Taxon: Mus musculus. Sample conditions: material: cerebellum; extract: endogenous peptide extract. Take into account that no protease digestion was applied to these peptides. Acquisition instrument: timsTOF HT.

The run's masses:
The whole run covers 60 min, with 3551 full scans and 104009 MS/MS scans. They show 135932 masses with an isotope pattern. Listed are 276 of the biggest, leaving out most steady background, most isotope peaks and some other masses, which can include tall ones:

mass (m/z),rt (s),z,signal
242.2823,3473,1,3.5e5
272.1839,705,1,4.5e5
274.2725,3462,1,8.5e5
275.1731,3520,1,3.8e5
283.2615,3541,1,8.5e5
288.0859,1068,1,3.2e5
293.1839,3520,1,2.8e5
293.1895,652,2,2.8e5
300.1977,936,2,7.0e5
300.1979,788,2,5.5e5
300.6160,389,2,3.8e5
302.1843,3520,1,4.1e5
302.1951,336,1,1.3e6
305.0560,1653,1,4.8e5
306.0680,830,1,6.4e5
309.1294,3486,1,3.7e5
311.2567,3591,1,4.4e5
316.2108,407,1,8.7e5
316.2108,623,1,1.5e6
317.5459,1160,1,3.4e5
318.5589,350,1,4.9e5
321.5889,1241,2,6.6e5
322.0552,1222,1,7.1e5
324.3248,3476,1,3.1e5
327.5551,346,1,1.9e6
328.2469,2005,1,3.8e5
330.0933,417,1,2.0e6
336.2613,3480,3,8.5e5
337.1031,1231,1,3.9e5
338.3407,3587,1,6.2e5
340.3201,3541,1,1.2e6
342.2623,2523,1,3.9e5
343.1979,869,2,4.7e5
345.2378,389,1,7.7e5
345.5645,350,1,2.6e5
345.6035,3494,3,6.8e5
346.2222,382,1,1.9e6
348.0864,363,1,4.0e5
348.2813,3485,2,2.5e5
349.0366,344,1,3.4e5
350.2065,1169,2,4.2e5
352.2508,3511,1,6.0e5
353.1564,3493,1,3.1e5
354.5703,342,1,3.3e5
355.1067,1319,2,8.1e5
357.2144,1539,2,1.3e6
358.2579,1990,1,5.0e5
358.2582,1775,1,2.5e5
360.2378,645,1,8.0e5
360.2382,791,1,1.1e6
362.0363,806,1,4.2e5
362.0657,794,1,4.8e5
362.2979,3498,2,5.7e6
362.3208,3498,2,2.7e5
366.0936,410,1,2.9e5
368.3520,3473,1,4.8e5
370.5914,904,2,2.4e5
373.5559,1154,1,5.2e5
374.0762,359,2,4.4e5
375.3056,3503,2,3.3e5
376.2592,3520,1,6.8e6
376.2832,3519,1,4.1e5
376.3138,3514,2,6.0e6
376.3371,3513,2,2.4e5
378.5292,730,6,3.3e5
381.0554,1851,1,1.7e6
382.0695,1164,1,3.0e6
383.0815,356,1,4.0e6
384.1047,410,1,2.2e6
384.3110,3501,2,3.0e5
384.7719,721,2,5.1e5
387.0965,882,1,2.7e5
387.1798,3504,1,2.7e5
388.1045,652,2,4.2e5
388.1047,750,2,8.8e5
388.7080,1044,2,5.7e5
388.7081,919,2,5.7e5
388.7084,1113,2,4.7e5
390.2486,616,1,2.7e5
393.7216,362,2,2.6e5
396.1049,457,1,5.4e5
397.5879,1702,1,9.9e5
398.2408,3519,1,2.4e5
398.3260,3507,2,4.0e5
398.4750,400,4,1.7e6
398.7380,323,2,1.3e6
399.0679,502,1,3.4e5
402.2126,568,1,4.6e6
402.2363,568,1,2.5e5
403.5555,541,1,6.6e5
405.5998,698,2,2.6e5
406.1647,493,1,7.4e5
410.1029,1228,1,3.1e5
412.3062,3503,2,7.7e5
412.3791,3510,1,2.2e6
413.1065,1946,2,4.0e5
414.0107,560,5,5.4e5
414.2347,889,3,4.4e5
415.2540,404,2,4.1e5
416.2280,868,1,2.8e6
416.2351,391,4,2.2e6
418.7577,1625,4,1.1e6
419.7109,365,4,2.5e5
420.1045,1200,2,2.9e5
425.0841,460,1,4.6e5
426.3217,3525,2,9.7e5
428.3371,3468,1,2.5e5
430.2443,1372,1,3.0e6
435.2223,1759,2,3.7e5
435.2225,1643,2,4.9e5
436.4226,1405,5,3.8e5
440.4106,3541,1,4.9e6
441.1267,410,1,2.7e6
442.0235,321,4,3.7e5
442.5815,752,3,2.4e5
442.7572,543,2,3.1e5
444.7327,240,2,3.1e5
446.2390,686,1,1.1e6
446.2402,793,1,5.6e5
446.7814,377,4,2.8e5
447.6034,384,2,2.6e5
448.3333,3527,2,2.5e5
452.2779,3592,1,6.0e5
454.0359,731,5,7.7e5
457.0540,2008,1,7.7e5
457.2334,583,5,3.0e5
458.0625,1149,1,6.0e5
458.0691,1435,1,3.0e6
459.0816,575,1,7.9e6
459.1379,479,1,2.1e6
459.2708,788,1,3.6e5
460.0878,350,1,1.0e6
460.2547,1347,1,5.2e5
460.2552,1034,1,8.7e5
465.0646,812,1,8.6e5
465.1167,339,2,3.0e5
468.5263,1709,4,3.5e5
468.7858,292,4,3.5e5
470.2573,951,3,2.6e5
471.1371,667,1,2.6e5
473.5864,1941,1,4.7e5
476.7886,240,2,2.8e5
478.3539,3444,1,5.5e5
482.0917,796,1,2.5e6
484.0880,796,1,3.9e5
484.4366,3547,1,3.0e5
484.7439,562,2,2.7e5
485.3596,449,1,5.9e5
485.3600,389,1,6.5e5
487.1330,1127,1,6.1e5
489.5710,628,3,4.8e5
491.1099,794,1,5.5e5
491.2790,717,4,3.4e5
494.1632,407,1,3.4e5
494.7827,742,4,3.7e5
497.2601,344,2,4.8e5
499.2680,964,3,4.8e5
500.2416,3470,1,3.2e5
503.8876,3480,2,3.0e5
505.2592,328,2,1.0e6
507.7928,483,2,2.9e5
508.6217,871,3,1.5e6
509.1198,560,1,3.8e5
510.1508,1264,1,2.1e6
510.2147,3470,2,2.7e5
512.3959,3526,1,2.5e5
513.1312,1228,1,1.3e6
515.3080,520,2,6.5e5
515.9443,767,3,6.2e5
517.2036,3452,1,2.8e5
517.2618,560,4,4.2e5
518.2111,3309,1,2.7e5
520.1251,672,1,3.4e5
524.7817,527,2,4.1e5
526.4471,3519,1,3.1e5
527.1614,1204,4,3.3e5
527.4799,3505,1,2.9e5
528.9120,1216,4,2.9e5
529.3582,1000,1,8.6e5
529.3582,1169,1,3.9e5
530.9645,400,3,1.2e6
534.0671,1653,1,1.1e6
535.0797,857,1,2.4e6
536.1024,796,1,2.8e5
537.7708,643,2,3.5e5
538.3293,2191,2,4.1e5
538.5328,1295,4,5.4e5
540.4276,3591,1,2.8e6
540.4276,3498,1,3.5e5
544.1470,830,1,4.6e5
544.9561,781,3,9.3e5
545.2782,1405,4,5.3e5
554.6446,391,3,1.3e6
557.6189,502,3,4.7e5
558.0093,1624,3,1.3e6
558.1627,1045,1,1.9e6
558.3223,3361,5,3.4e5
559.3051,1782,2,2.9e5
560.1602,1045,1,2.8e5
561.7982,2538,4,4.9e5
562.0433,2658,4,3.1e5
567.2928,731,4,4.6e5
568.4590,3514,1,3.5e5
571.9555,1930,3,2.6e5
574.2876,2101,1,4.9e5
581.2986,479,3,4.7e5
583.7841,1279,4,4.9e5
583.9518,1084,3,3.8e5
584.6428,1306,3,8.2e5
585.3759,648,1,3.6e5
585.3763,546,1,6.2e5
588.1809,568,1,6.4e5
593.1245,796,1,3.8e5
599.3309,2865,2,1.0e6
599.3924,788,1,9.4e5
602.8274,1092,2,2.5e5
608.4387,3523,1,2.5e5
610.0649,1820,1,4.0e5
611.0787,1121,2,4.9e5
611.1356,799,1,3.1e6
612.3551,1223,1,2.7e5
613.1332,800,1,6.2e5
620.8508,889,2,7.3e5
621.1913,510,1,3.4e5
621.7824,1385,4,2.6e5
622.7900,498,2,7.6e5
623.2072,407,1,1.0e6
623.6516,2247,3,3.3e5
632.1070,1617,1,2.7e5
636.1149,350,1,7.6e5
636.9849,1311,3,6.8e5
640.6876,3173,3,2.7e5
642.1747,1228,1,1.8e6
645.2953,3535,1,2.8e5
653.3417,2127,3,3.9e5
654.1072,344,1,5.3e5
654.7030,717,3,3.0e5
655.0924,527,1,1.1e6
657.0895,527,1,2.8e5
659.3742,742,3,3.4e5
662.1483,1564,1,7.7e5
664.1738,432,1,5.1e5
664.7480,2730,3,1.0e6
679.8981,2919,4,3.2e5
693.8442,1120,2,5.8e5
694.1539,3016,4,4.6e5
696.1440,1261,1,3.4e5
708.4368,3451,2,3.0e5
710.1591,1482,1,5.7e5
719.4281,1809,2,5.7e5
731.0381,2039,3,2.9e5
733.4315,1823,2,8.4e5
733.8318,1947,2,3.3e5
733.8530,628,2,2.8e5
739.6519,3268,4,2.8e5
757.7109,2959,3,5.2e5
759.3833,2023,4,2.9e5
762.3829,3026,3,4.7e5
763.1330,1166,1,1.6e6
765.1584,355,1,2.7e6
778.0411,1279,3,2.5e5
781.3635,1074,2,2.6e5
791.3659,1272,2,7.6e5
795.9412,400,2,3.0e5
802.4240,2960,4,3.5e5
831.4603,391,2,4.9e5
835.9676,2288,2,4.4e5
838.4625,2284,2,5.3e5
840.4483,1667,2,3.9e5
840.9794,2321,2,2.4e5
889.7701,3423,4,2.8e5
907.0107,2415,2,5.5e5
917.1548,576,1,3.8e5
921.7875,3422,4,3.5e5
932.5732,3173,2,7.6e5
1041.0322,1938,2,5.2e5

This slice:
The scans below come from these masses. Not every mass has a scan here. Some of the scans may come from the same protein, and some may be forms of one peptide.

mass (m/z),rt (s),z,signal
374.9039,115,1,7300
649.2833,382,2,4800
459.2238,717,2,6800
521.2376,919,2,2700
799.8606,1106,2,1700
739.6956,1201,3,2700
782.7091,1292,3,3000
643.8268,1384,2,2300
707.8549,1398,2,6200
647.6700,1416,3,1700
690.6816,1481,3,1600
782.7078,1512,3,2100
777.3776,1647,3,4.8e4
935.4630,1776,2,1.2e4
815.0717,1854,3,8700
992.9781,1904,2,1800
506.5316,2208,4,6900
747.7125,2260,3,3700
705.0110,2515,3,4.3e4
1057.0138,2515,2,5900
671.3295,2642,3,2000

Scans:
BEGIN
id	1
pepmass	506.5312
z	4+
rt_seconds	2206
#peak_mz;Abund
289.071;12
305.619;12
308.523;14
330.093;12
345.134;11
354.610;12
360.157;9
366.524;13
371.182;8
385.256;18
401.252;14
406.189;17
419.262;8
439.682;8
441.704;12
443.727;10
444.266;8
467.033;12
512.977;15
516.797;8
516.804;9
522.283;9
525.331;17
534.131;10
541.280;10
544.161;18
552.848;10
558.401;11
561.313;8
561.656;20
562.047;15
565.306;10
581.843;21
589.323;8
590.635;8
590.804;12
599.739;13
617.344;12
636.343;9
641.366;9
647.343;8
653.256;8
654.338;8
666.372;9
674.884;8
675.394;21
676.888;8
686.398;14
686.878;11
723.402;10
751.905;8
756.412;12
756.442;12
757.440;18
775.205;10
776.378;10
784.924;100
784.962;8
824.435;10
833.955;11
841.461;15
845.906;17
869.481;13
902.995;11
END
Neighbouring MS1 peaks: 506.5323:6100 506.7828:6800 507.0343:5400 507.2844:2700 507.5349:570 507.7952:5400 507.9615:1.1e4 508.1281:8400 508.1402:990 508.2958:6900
Leading candidate: PMILGYWNVRGLTHPIR (fairly confident, 90%)
Labelled peaks: y3 = 385.256, y14^3 = 561.313, y10^2 = 581.843, y11-NH3^2 = 666.372, y11^2 = 674.884, y12^2 = 756.412, y13^2 = 784.924, y14^2 = 841.461

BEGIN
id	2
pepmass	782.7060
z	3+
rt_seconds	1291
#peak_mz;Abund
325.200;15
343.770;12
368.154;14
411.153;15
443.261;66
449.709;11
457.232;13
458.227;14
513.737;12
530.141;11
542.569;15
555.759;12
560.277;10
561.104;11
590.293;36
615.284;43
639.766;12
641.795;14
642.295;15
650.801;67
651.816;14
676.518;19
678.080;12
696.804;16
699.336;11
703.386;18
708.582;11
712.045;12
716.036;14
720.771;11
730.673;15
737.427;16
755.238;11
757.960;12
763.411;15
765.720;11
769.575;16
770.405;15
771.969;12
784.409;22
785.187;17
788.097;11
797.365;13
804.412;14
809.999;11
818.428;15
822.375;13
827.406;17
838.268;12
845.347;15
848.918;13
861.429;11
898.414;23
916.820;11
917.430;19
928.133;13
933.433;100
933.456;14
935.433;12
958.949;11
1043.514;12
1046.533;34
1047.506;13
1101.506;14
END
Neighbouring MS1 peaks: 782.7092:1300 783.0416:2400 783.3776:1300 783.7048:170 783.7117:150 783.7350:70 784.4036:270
Leading candidate: EMEQRLEQGQAIDDLM(ox)PAQK (fairly confident, 90%)
Labelled peaks: y4 = 443.261, b7-H2O^2 = 449.709, int. IDDL = 457.232, b8-H2O^2 = 513.737, y5 = 590.293, b10^2 = 615.284, b11-H2O^2 = 641.795, b11-NH3^2 = 642.295, b11^2 = 650.801, y12^2 = 651.816, y6 = 703.386, b14^2 = 822.375, b7-H2O = 898.414, y8 = 933.433, y18^2 = 1043.514, y9 = 1046.533, b9 = 1101.506

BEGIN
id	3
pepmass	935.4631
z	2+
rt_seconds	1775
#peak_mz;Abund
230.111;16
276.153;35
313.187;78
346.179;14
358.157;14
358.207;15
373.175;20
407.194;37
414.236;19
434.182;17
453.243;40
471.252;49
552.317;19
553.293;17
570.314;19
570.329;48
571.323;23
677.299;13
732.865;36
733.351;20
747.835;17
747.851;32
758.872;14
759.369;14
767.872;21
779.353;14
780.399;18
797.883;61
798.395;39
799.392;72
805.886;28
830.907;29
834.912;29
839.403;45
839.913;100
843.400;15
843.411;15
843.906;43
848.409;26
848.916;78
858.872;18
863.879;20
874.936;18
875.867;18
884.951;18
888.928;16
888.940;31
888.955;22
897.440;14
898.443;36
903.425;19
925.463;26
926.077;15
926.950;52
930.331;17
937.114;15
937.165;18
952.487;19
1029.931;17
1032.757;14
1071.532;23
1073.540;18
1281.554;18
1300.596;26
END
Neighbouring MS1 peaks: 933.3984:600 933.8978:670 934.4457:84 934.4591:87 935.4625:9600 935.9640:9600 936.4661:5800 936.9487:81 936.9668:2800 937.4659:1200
Leading candidate: AIQTGVDNPGHPYIMTVG (confident, 99%)
Labelled peaks: int. QT = 230.111, y3 = 276.153, b3 = 313.187, int. IMT = 346.179, y4 = 407.194, b4 = 414.236, b5-H2O = 453.243, b5 = 471.252, b6-H2O = 552.317, b6-NH3 = 553.293, b6 = 570.329, y7 = 780.399, b15^2 = 797.883, b8 = 799.392, b16-H2O^2 = 839.403, b16-NH3^2 = 839.913, y16^2 = 843.400, b16^2 = 848.409, b17-H2O^2 = 888.940, precursor-NH3^2 = 926.950, y10 = 1071.532, y12 = 1300.596

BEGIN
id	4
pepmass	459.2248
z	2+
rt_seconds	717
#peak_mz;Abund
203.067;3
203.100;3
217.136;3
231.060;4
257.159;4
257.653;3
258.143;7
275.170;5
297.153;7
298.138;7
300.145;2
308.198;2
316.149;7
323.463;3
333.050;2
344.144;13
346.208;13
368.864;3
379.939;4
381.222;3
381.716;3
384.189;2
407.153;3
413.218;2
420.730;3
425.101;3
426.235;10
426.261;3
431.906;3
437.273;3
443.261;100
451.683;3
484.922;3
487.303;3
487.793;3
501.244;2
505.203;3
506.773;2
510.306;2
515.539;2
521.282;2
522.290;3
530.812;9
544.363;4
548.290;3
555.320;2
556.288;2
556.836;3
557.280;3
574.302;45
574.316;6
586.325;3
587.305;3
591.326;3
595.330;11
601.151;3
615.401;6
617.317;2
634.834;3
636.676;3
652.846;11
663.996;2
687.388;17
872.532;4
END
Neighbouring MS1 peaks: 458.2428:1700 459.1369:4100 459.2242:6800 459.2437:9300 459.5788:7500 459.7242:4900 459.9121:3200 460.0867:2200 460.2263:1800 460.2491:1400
Leading candidate: DDLMPAQK (confident, 99%)
Labelled peaks: a2 = 203.067, b2 = 231.060, y2-H2O = 257.159, y2-NH3 = 258.143, y2 = 275.170, int. PAQ = 297.153, a3 = 316.149, b3 = 344.144, y3 = 346.208, int. LMPA = 413.218, y4-NH3 = 426.235, y4 = 443.261, y5-NH3 = 557.280, y5 = 574.302, y6 = 687.388

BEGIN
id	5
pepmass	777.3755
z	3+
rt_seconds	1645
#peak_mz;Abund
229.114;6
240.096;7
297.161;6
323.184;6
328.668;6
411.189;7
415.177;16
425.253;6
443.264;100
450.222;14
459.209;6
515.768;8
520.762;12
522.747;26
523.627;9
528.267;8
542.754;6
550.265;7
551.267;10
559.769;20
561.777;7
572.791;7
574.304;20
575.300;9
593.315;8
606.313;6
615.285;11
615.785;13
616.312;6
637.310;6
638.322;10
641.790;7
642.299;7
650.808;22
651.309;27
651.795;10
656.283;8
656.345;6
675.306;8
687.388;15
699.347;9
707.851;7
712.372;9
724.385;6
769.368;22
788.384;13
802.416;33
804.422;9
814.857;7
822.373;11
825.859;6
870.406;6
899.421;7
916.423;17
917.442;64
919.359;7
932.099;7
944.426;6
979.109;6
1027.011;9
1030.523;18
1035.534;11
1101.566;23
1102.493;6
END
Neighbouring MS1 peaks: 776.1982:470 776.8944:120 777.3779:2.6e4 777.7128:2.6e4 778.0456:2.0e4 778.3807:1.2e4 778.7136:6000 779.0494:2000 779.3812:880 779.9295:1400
Relative to scan 2, this peptide measures about 15.99 Da lighter. Shared peaks include that scan's b10^2, b11^2, b14^2 and y4. Shifted by that mass: scan 2's y5 to 574.304, y6 to 687.388, y8 to 917.442, y9 to 1030.523.
Leading candidate: EMEQRLEQGQAIDDLMPAQK (confident, 99%)
Labelled peaks: y4-H2O = 425.253, y4 = 443.264, y8-H2O^2 = 450.222, y9^2 = 515.768, b8^2 = 522.747, y5 = 574.304, y11-H2O^2 = 606.313, b10^2 = 615.285, b10^2 isotope = 615.785, b11^2 = 650.808, b11^2 isotope = 651.309, b5-H2O = 656.283, y6 = 687.388, y13-NH3^2 = 699.347, y13^2 = 707.851, b6-H2O = 769.368, y7 = 802.416, b14^2 = 822.373, b15-NH3^2 = 870.406, b7 = 916.423, y8 = 917.442, b16^2 = 944.426, y18-NH3^2 = 1027.011, y9 = 1030.523, y10 = 1101.566

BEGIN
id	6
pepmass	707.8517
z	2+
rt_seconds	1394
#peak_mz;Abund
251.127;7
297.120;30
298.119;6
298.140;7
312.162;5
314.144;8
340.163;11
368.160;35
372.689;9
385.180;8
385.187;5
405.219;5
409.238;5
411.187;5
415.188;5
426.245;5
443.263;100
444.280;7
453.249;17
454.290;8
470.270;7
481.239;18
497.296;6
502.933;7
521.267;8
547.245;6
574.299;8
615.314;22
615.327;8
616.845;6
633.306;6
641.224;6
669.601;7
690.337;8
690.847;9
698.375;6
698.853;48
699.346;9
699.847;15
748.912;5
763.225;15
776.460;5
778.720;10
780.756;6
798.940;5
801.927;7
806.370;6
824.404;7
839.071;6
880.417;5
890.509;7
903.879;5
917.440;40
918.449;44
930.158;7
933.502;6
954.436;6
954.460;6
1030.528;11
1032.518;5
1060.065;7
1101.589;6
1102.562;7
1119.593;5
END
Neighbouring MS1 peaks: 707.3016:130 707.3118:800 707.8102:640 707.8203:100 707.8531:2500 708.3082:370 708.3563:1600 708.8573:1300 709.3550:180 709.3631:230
Against scan 5, the neutral mass is about 915.42 Da lighter. Recurring here: scan 5's y4, y5, y8 and y9.
Leading candidate: QGQAIDDLMPAQK (confident, 99%)
Labelled peaks: b3-NH3 = 297.120, b3 = 314.144, b4-NH3 = 368.160, b4 = 385.180, y4 = 443.263, b5-NH3 = 481.239, y5 = 574.299, y11^2 = 615.314, precursor-H2O^2 = 698.853, precursor-NH3^2 = 699.346, precursor-NH3^2 isotope = 699.847, y8 = 917.440, y8 isotope = 918.449, b9-H2O = 954.436, y9 = 1030.528

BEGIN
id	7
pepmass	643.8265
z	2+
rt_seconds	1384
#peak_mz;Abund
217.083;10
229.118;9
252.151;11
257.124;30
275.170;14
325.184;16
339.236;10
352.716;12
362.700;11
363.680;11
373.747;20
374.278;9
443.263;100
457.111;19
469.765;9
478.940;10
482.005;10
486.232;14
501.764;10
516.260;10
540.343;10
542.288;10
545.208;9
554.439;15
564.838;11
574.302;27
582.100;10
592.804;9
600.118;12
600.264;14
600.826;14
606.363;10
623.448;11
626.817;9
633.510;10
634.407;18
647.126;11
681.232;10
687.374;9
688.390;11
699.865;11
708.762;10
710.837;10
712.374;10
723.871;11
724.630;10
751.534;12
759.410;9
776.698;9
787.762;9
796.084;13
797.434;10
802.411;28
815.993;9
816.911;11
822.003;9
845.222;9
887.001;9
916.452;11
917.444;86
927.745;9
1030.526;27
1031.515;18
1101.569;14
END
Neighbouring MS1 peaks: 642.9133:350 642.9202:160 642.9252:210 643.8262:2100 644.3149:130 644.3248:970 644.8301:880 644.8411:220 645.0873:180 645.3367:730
Against scan 6, the neutral mass is about 128.05 Da lighter. The peaks in common include scan 6's y4, y5, y8 and y9. Moved by the same mass: that scan's b4 to 257.124 (b3 here).
Leading candidate: GQAIDDLMPAQK (confident, 99%)
Labelled peaks: b3 = 257.124, y2 = 275.170, y4 = 443.263, y10-H2O^2 = 542.288, y5 = 574.302, b6 = 600.264, y6 = 687.374, y7 = 802.411, y8 = 917.444, y9 = 1030.526, y10 = 1101.569

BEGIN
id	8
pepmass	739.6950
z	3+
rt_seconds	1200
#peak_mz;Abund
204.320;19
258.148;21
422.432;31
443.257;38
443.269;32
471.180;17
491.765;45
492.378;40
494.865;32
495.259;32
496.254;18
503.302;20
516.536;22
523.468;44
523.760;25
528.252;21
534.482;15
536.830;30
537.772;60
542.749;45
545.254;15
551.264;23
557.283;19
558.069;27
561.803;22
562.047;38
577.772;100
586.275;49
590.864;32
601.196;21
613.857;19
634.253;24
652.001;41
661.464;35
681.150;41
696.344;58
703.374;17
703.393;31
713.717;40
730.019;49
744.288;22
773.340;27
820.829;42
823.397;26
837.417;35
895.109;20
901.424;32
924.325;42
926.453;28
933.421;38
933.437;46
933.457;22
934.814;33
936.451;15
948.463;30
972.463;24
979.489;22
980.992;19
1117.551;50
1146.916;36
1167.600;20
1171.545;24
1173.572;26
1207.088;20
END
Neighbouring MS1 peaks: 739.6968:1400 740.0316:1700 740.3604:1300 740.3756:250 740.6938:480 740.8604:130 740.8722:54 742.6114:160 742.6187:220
Compared with scan 2, this peptide measures about 129.03 Da lighter. Recurring here: that scan's y4, y6 and y8. Shifted by that mass, divided by the ion's charge: scan 2's b9 to 972.463 (b8 here), b11^2 to 586.275 (b10^2 here).
Leading candidate: MEQRLEQGQAIDDLM(ox)PAQK (fairly confident, 90%)
Labelled peaks: y2-NH3 = 258.148, y4 = 443.257, y9^2 = 523.760, b4 = 545.254, b10-NH3^2 = 577.772, b10^2 = 586.275, y6 = 703.374, y8 = 933.437, b16^2 = 936.451, b8 = 972.463, y10 = 1117.551, b10 = 1171.545

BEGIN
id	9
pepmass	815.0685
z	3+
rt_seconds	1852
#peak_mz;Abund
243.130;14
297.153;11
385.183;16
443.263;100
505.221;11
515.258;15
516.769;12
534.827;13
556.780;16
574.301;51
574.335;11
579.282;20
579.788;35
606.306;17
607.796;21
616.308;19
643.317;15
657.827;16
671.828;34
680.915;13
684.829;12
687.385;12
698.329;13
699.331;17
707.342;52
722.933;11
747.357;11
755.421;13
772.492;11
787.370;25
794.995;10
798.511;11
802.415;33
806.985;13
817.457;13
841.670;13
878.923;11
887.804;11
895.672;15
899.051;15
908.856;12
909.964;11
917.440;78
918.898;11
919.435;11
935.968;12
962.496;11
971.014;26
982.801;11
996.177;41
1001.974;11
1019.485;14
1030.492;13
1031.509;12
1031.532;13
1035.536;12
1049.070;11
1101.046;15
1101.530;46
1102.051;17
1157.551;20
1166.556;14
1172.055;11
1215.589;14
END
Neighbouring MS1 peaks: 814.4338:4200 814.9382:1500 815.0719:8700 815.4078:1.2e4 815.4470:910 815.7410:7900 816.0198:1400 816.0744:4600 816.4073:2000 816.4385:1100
Against scan 5, the neutral mass is about 113.08 Da heavier. Recurring here: scan 5's y4, y5, y6, y7 and y8. Shifted by that mass, divided by the ion's charge: that scan's b8^2 to 579.282 (b9^2 here), b10^2 to 671.828 (b11^2 here), b11^2 to 707.342 (b12^2 here), b14^2 to 878.923 (b15^2 here).
Leading candidate: IEMEQRLEQGQAIDDLMPAQK (confident, 99%)
Labelled peaks: b2 = 243.130, b6-H2O^2 = 385.183, y4 = 443.263, b8^2 = 515.258, y5 = 574.301, b9^2 = 579.282, y11-H2O^2 = 606.306, b10^2 = 607.796, b11^2 = 671.828, y6 = 687.385, b12-H2O^2 = 698.329, y13-NH3^2 = 699.331, b12^2 = 707.342, b6 = 787.370, y7 = 802.415, b15^2 = 878.923, y8 = 917.440, y17-NH3^2 = 962.496, y17^2 = 971.014, y18^2 = 1035.536, y19^2 = 1101.046, b9 = 1157.551

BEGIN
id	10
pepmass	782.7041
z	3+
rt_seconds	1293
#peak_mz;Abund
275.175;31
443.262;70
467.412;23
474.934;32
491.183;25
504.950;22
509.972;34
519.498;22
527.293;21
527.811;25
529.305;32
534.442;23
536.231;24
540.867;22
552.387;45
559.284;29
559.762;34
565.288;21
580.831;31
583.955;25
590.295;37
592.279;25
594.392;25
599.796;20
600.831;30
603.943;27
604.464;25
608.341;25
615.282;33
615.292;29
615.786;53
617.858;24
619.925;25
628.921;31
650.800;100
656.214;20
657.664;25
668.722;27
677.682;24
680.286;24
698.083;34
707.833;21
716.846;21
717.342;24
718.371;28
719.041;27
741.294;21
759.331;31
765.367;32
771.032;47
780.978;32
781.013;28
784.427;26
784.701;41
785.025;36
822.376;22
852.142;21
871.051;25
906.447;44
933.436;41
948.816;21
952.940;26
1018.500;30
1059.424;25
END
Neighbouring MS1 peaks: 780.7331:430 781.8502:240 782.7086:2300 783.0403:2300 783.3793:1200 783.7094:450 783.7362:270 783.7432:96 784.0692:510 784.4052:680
The same precursor as scan 2 and at about the same time. Shared peaks include that scan's b10^2, b11^2, b14^2, y4, y5 and y8.
Leading candidate: EMEQRLEQGQAIDDLM(ox)PAQK (fairly confident, 90%)
Labelled peaks: y2 = 275.175, y4 = 443.262, int. DDLM(ox) = 491.183, int. EQRL = 527.293, y10^2 = 559.284, y5 = 590.295, b10^2 = 615.282, b11^2 = 650.800, b14^2 = 822.376, y16-NH3^2 = 906.447, y8 = 933.436

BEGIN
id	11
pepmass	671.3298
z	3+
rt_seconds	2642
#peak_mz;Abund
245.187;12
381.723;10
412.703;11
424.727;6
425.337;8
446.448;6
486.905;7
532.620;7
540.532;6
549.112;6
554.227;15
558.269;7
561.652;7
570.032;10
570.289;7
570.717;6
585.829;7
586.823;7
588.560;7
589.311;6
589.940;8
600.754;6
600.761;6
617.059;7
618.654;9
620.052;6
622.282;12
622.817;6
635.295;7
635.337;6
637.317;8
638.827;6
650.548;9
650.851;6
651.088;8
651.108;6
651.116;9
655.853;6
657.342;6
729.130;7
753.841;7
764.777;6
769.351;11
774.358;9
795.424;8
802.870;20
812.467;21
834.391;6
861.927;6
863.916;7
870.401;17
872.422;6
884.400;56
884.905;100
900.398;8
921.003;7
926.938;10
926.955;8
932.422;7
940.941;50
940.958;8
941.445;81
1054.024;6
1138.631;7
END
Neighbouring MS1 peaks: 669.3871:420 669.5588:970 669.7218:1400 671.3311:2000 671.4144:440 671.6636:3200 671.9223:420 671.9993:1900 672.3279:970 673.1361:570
Leading candidate: SKNYEFMWNPHLGYIL (confident, 99%)
Labelled peaks: y2 = 245.187, int. NYEF = 554.227, b9^2 = 600.761, b5 = 622.282, b6 = 769.351, b12^2 = 774.358, b13^2 = 802.870, y7 = 812.467, b14^2 = 884.400, b14^2 isotope = 884.905, b7 = 900.398, b15-NH3^2 = 932.422, b15^2 = 940.941, b15^2 isotope = 941.445

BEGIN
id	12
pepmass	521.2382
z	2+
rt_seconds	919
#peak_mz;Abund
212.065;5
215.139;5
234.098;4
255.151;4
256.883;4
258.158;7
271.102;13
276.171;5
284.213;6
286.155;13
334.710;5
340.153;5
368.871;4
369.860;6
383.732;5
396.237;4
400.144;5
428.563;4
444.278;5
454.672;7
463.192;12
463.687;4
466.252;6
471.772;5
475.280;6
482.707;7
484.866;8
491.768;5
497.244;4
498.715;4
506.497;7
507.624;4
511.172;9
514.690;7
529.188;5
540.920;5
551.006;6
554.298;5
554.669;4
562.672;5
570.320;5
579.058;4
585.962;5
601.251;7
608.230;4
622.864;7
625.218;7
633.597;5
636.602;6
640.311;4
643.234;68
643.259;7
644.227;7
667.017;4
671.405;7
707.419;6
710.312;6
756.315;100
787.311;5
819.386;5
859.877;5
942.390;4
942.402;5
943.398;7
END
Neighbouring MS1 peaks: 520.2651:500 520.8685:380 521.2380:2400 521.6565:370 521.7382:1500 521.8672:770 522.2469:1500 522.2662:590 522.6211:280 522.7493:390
Leading candidate: VWINEEDH (confident, 99%)
Labelled peaks: a2 = 258.158, y2 = 271.102, b2 = 286.155, y3 = 400.144, y7-NH3^2 = 463.192, y4-H2O = 511.172, y4 = 529.188, y5-H2O = 625.218, y5 = 643.234, y6 = 756.315, y7 = 942.390

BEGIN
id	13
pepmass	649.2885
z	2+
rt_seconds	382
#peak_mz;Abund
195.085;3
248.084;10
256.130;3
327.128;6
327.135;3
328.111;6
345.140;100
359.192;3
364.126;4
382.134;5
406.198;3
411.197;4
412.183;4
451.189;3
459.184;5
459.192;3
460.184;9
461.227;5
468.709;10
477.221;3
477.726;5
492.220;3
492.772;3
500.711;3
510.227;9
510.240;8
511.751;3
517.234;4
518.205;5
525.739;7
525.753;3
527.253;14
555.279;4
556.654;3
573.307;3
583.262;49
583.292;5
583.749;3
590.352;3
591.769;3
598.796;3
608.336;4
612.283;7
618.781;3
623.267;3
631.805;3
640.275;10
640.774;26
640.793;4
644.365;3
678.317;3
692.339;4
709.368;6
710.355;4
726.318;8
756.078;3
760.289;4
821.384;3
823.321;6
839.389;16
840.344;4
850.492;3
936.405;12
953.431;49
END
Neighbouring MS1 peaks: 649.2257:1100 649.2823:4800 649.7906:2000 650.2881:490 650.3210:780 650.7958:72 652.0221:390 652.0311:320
Leading candidate: DEHKTDLNPDN (confident, 99%)
Labelled peaks: y2 = 248.084, y3-H2O = 327.128, y3-NH3 = 328.111, y3 = 345.140, b3-H2O = 364.126, b3 = 382.134, b7-H2O^2 = 411.197, y4 = 459.184, b8-NH3^2 = 468.709, b8^2 = 477.221, b4-H2O = 492.220, b4 = 510.227, b9-NH3^2 = 517.234, b9^2 = 525.753, y9^2 = 527.253, b10^2 = 583.262, y10^2 = 591.769, precursor-H2O^2 = 640.275, precursor-NH3^2 = 640.774, b6 = 726.318, b7-H2O = 821.384, b7 = 839.389, b8-NH3 = 936.405, b8 = 953.431

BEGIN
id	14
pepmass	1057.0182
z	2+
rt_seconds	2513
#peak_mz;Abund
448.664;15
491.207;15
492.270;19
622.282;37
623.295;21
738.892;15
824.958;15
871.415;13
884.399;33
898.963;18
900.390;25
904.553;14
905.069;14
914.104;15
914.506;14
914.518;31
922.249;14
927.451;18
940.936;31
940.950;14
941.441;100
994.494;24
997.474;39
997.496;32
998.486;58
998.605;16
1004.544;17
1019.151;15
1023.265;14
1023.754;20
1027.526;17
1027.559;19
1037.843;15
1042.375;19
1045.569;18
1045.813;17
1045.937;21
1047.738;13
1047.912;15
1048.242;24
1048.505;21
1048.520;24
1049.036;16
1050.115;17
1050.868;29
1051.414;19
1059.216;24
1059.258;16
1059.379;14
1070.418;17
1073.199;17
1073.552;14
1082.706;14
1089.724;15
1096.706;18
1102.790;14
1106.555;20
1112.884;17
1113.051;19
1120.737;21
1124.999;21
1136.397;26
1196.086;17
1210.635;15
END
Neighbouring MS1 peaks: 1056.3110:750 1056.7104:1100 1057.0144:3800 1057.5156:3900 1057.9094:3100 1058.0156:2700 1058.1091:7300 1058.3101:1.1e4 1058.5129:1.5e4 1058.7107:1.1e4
Relative to scan 11, the neutral mass is about 101.05 Da heavier. Recurring here: scan 11's b5, b7, b14^2 and b15^2.
Leading candidate: SKNYEFMWNPHLGYILT (fairly confident, 90%)
Labelled peaks: b5 = 622.282, b14^2 = 884.399, b7 = 900.390, b15^2 = 940.936, b16^2 = 997.496, y9 = 1027.559, precursor-NH3^2 = 1048.505

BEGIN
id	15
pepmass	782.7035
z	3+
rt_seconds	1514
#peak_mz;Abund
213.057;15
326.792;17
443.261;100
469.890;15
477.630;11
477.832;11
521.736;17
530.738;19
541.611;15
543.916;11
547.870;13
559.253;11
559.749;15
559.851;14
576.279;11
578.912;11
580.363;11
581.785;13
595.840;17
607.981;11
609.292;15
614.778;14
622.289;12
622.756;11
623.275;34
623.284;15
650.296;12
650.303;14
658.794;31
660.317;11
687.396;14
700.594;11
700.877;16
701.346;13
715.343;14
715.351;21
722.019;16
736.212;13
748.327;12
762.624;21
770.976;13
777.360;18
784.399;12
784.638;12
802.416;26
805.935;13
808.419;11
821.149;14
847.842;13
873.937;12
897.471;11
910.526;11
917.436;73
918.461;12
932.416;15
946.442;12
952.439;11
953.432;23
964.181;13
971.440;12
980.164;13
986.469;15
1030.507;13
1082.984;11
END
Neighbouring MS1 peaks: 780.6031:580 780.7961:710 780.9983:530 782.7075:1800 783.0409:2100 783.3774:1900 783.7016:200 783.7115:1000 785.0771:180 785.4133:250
Against scan 5, this peptide measures about 15.98 Da heavier. Recurring here: that scan's y4, y6, y7, y8 and y9. Shifted by that mass, divided by the ion's charge: that scan's b7 to 932.416, b8^2 to 530.738, b10^2 to 623.284, b11^2 to 658.794, b16^2 to 952.439.
Leading candidate: EM(ox)EQRLEQGQAIDDLMPAQK (fairly confident, 90%)
Labelled peaks: y4 = 443.261, b8-H2O^2 = 521.736, b8^2 = 530.738, b9^2 = 559.253, b10-NH3^2 = 614.778, b10^2 = 623.284, b11-NH3^2 = 650.296, b11^2 = 658.794, y6 = 687.396, b12^2 = 715.343, y7-H2O = 784.399, y7 = 802.416, y8 = 917.436, b7 = 932.416, b16^2 = 952.439, y9 = 1030.507

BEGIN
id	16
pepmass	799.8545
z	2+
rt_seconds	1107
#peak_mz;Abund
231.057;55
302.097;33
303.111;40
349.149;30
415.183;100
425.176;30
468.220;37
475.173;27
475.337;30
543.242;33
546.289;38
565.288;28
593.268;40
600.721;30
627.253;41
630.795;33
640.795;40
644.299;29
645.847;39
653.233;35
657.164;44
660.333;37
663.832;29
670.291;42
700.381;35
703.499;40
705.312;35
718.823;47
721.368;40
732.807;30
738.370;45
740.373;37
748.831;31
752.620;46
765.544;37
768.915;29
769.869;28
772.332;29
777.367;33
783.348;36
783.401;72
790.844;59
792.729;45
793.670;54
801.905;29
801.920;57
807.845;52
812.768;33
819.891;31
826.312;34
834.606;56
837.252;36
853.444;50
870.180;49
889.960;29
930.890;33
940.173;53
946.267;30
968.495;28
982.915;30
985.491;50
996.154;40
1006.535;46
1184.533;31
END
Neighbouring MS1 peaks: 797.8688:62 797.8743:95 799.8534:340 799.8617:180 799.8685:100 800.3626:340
Leading candidate: DDAIQTGVDNPGHPY (fairly confident, 90%)
Labelled peaks: b2 = 231.057, b3 = 302.097, b4 = 415.183, b5 = 543.242, b6-NH3 = 627.253, y12-NH3^2 = 640.795, b6 = 644.299, b8-NH3 = 783.348, precursor-H2O^2 = 790.844, y11 = 1184.533

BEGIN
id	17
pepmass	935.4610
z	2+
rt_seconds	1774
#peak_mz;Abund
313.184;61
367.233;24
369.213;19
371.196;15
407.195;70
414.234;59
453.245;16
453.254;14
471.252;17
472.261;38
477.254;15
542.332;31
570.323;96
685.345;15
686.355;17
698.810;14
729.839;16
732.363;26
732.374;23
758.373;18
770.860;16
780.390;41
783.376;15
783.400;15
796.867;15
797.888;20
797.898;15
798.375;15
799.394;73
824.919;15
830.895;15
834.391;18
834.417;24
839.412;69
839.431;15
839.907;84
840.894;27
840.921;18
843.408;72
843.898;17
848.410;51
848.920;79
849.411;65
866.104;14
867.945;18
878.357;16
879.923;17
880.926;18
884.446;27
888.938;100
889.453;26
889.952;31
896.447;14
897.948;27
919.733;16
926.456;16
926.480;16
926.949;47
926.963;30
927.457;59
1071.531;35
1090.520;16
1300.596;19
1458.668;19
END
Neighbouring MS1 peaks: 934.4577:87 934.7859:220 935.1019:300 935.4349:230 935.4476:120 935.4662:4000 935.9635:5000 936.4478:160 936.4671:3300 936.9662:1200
The same precursor as scan 3 and at about the same time. Shared peaks include scan 3's b8, b15^2, b16^2, y4, y7, y10, y12 and y16^2.
Leading candidate: AIQTGVDNPGHPYIMTVG (confident, 99%)
Labelled peaks: b3 = 313.184, y4 = 407.195, b4 = 414.234, b5-H2O = 453.245, b5 = 471.252, a6 = 542.332, b6 = 570.323, b7 = 685.345, b14^2 = 732.363, y15-NH3^2 = 770.860, y7 = 780.390, b15^2 = 797.888, b8 = 799.394, y16-H2O^2 = 834.391, b16-H2O^2 = 839.412, b16-NH3^2 = 839.907, y16^2 = 843.408, b16^2 = 848.410, b17-H2O^2 = 888.938, b9 = 896.447, b17^2 = 897.948, precursor-H2O^2 = 926.456, precursor-NH3^2 = 926.949, precursor-H2O^2 isotope = 926.963, precursor-H2O^2 2nd isotope = 927.457, y10 = 1071.531, b11 = 1090.520, y12 = 1300.596

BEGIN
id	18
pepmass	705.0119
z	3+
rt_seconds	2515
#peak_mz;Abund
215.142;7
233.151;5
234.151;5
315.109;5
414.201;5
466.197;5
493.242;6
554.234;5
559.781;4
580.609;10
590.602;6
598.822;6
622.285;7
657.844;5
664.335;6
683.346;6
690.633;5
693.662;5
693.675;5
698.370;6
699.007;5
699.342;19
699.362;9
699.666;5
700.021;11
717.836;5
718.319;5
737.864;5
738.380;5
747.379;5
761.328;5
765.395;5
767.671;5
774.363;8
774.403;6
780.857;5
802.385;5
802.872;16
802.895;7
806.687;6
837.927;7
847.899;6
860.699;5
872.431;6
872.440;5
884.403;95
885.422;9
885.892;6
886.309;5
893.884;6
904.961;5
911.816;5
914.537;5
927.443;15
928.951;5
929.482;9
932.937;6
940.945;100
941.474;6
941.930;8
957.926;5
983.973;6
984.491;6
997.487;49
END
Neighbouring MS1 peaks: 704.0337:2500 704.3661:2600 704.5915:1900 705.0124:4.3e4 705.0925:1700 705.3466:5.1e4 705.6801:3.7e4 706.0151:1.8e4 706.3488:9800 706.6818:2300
The same neutral mass as scan 14, at another charge and at about the same time. The peaks in common include that scan's b5, b14^2, b15^2 and b16^2.
Leading candidate: SKNYEFMWNPHLGYILT (fairly confident, 90%)
Labelled peaks: y2-H2O = 215.142, y2 = 233.151, b4 = 493.242, b5 = 622.285, y11-NH3^2 = 664.335, precursor-H2O^3 = 699.007, precursor-NH3^3 = 699.342, y12-NH3^2 = 737.864, b12^2 = 774.363, y13-NH3^2 = 802.385, b13^2 = 802.872, b14^2 = 884.403, b15^2 = 940.945, b16^2 = 997.487

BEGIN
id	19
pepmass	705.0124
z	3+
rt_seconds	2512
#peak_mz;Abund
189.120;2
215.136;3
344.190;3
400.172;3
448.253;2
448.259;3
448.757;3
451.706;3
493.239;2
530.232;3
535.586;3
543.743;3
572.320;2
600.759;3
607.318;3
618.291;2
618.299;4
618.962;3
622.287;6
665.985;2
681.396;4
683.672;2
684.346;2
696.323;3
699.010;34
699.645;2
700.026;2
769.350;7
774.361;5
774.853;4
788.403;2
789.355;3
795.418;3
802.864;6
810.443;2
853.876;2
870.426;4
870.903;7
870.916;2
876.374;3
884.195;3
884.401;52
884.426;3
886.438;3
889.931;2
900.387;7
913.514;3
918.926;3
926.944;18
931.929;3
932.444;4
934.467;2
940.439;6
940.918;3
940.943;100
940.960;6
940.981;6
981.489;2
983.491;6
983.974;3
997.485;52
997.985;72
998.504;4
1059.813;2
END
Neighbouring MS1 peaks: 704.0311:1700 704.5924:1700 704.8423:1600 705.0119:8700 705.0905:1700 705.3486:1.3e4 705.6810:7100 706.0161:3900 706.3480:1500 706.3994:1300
The same precursor as scan 18 and at about the same time. The peaks in common include scan 18's b4, b5, b12^2, b13^2, b14^2, b15^2 and b16^2.
Leading candidate: SKNYEFMWNPHLGYILT (confident, 99%)
Labelled peaks: y2-H2O = 215.136, y8-H2O^2 = 448.253, b4 = 493.239, b8^2 = 543.743, b9^2 = 600.759, y10^2 = 607.318, b5 = 622.287, precursor-H2O^3 = 699.010, b6 = 769.350, b12^2 = 774.361, b13^2 = 802.864, b14^2 = 884.401, b7 = 900.387, y8 = 913.514, b15-H2O^2 = 931.929, b15-NH3^2 = 932.444, y15-H2O^2 = 940.439, b15^2 = 940.943, b16^2 = 997.485, b16^2 isotope = 997.985

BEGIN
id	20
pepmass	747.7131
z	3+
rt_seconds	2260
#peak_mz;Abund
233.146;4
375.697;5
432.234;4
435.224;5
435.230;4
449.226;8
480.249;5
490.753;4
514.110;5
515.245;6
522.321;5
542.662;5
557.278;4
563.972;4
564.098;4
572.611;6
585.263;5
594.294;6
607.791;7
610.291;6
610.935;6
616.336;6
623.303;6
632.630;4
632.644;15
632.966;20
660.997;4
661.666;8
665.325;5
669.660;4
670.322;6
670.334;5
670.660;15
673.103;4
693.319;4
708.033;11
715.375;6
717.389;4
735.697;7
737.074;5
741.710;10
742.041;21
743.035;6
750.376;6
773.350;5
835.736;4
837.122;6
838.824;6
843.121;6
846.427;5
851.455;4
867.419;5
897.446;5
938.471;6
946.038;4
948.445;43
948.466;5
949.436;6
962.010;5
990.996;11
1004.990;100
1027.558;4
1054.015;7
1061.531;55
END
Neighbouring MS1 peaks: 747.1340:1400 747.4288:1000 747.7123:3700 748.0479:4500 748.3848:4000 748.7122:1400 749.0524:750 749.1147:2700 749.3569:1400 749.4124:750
Against scan 14, the neutral mass is about 128.10 Da heavier. Recurring here: that scan's y9. Shifted by that mass, divided by the ion's charge: that scan's b5 to 750.376 (b6 here), b14^2 to 948.445 (b15^2 here), b15^2 to 1004.990 (b16^2 here), b16^2 to 1061.531 (b17^2 here).
Leading candidate: KSKNYEFMWNPHLGYILT (fairly confident, 90%)
Labelled peaks: y2 = 233.146, b6^2 = 375.697, b7^2 = 449.226, b9^2 = 607.791, precursor-H2O^3 = 741.710, precursor-NH3^3 = 742.041, b6 = 750.376, b12-NH3^2 = 773.350, b7 = 897.446, b15^2 = 948.445, b16^2 = 1004.990, y9 = 1027.558, b17^2 = 1061.531

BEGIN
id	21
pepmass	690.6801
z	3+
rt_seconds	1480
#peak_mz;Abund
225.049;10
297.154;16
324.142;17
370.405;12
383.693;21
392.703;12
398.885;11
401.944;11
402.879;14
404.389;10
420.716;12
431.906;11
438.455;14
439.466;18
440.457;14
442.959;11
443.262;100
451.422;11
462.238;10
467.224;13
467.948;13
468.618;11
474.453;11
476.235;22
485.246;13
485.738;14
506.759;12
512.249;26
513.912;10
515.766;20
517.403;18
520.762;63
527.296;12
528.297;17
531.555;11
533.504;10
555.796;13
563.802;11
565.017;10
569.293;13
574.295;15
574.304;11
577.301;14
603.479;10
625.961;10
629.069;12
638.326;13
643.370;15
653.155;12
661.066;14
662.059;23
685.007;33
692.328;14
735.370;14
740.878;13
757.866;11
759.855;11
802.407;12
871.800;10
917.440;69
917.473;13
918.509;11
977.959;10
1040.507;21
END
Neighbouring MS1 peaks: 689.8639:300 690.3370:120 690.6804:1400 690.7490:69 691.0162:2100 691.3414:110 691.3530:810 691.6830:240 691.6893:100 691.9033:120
Relative to scan 5, the neutral mass is about 260.09 Da lighter. The peaks in common include scan 5's y4, y5, y7, y8 and y9^2. Moved by the same mass, divided by the ion's charge: that scan's b8^2 to 392.703 (b6^2 here), b10^2 to 485.246 (b8^2 here), b11^2 to 520.762 (b9^2 here), b14^2 to 692.328 (b12^2 here).
Leading candidate: EQRLEQGQAIDDLMPAQK (confident, 99%)
Labelled peaks: int. PAQ = 297.154, b6-H2O^2 = 383.693, b6^2 = 392.703, y4 = 443.262, b8-H2O^2 = 476.235, b8^2 = 485.246, y9-H2O^2 = 506.759, b9-NH3^2 = 512.249, y9^2 = 515.766, b9^2 = 520.762, b4 = 527.296, y5 = 574.304, b10^2 = 577.301, b5-H2O = 638.326, precursor-NH3^3 = 685.007, b12^2 = 692.328, y7 = 802.407, y8 = 917.440, b9 = 1040.507

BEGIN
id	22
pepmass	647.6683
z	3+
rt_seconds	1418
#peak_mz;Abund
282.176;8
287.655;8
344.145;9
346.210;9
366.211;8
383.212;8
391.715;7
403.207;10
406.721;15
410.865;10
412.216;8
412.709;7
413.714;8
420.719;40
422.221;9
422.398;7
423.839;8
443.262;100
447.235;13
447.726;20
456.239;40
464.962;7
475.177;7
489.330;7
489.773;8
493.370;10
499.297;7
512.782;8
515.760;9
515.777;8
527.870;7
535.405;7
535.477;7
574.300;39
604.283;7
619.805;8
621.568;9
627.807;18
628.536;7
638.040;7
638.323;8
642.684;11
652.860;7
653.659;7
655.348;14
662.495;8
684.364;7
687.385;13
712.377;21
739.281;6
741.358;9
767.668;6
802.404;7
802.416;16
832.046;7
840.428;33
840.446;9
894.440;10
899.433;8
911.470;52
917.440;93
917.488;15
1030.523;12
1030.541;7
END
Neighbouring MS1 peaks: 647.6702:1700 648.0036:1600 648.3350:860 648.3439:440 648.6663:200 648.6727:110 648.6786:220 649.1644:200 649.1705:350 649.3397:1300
Compared with scan 21, this peptide measures about 129.04 Da lighter. The peaks in common include scan 21's y4, y5, y7, y8 and y9^2. Moved by the same mass, divided by the ion's charge: that scan's b8^2 to 420.719 (b7^2 here), b9 to 911.470 (b8 here), b9^2 to 456.239 (b8^2 here), b10^2 to 512.782 (b9^2 here), b12^2 to 627.807 (b11^2 here).
Leading candidate: QRLEQGQAIDDLMPAQK (confident, 99%)
Labelled peaks: y5^2 = 287.655, int. IDD = 344.145, y3 = 346.210, b7^2 = 420.719, y4 = 443.262, b8-H2O^2 = 447.235, b8-NH3^2 = 447.726, b8^2 = 456.239, b9^2 = 512.782, y9^2 = 515.760, y5 = 574.300, b11^2 = 627.807, b5-NH3 = 638.323, b5 = 655.348, y6 = 687.385, b6 = 712.377, b13-NH3^2 = 741.358, y7 = 802.416, b7 = 840.428, b8-NH3 = 894.440, y8-H2O = 899.433, b8 = 911.470, y8 = 917.440, y9 = 1030.523

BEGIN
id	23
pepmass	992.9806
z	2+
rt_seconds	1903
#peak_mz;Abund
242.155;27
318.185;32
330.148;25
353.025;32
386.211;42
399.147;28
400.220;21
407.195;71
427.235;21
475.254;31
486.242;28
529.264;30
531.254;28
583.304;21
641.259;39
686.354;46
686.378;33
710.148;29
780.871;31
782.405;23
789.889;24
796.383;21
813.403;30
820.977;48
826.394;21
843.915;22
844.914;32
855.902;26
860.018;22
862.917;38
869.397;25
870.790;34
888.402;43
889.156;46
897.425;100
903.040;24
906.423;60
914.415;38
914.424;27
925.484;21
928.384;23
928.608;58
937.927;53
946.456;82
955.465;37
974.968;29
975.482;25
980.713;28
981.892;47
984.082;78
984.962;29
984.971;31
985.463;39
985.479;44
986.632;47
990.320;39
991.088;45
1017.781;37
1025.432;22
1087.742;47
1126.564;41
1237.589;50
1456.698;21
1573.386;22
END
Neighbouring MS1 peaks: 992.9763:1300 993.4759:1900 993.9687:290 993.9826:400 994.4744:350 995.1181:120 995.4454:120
Against scan 3, the neutral mass is about 115.03 Da heavier. Shared peaks include scan 3's y4. Moved by the same mass: that scan's b4 to 529.264 (b5 here), b8 to 914.424 (b9 here).
Leading candidate: DAIQTGVDNPGHPYIMTVG (tentative, 60%)
Labelled peaks: y4 = 407.195, b5 = 529.264, b15^2 = 789.889, b17-NH3^2 = 897.425, b9 = 914.424, b18-H2O^2 = 946.456, b18^2 = 955.465, y14 = 1456.698

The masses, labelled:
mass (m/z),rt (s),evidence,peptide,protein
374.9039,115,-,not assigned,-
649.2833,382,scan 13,DEHKTDLNPDN,Ckb
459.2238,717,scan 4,DDLMPAQK,Ckb
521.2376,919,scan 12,VWINEEDH,Ckb
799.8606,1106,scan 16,DDAIQTGVDNPGHPY,Ckb
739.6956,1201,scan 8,MEQRLEQGQAIDDLM(ox)PAQK,Ckb
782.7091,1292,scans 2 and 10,EMEQRLEQGQAIDDLM(ox)PAQK,Ckb
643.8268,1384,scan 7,GQAIDDLMPAQK,Ckb
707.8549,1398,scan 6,QGQAIDDLMPAQK,Ckb
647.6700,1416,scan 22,QRLEQGQAIDDLMPAQK,Ckb
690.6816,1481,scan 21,EQRLEQGQAIDDLMPAQK,Ckb
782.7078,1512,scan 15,EM(ox)EQRLEQGQAIDDLMPAQK,Ckb
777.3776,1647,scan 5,EMEQRLEQGQAIDDLMPAQK,Ckb
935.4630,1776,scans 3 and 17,AIQTGVDNPGHPYIMTVG,Ckb
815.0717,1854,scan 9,IEMEQRLEQGQAIDDLMPAQK,Ckb
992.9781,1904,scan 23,DAIQTGVDNPGHPYIMTVG (uncertain),"Ckb, if the peptide is right"
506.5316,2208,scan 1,PMILGYWNVRGLTHPIR,Gstm1
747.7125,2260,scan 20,KSKNYEFMWNPHLGYILT,Ckb
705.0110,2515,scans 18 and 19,SKNYEFMWNPHLGYILT,Ckb
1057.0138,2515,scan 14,SKNYEFMWNPHLGYILT,Ckb
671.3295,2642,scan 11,SKNYEFMWNPHLGYIL,Ckb

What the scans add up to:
- Scans 2, 3, 4, 5, 6, 7, 8, 9, 10, 11, 12, 13, 14, 15, 16, 17, 18, 19, 20, 21 and 22: 15 peptides of Creatine kinase B-type (Ckb, Q04447). These scans cover residues 54-73, 104-114, 227-234, 265-282 and 361-381 of its 381 residues. Scan 23 may belong here too.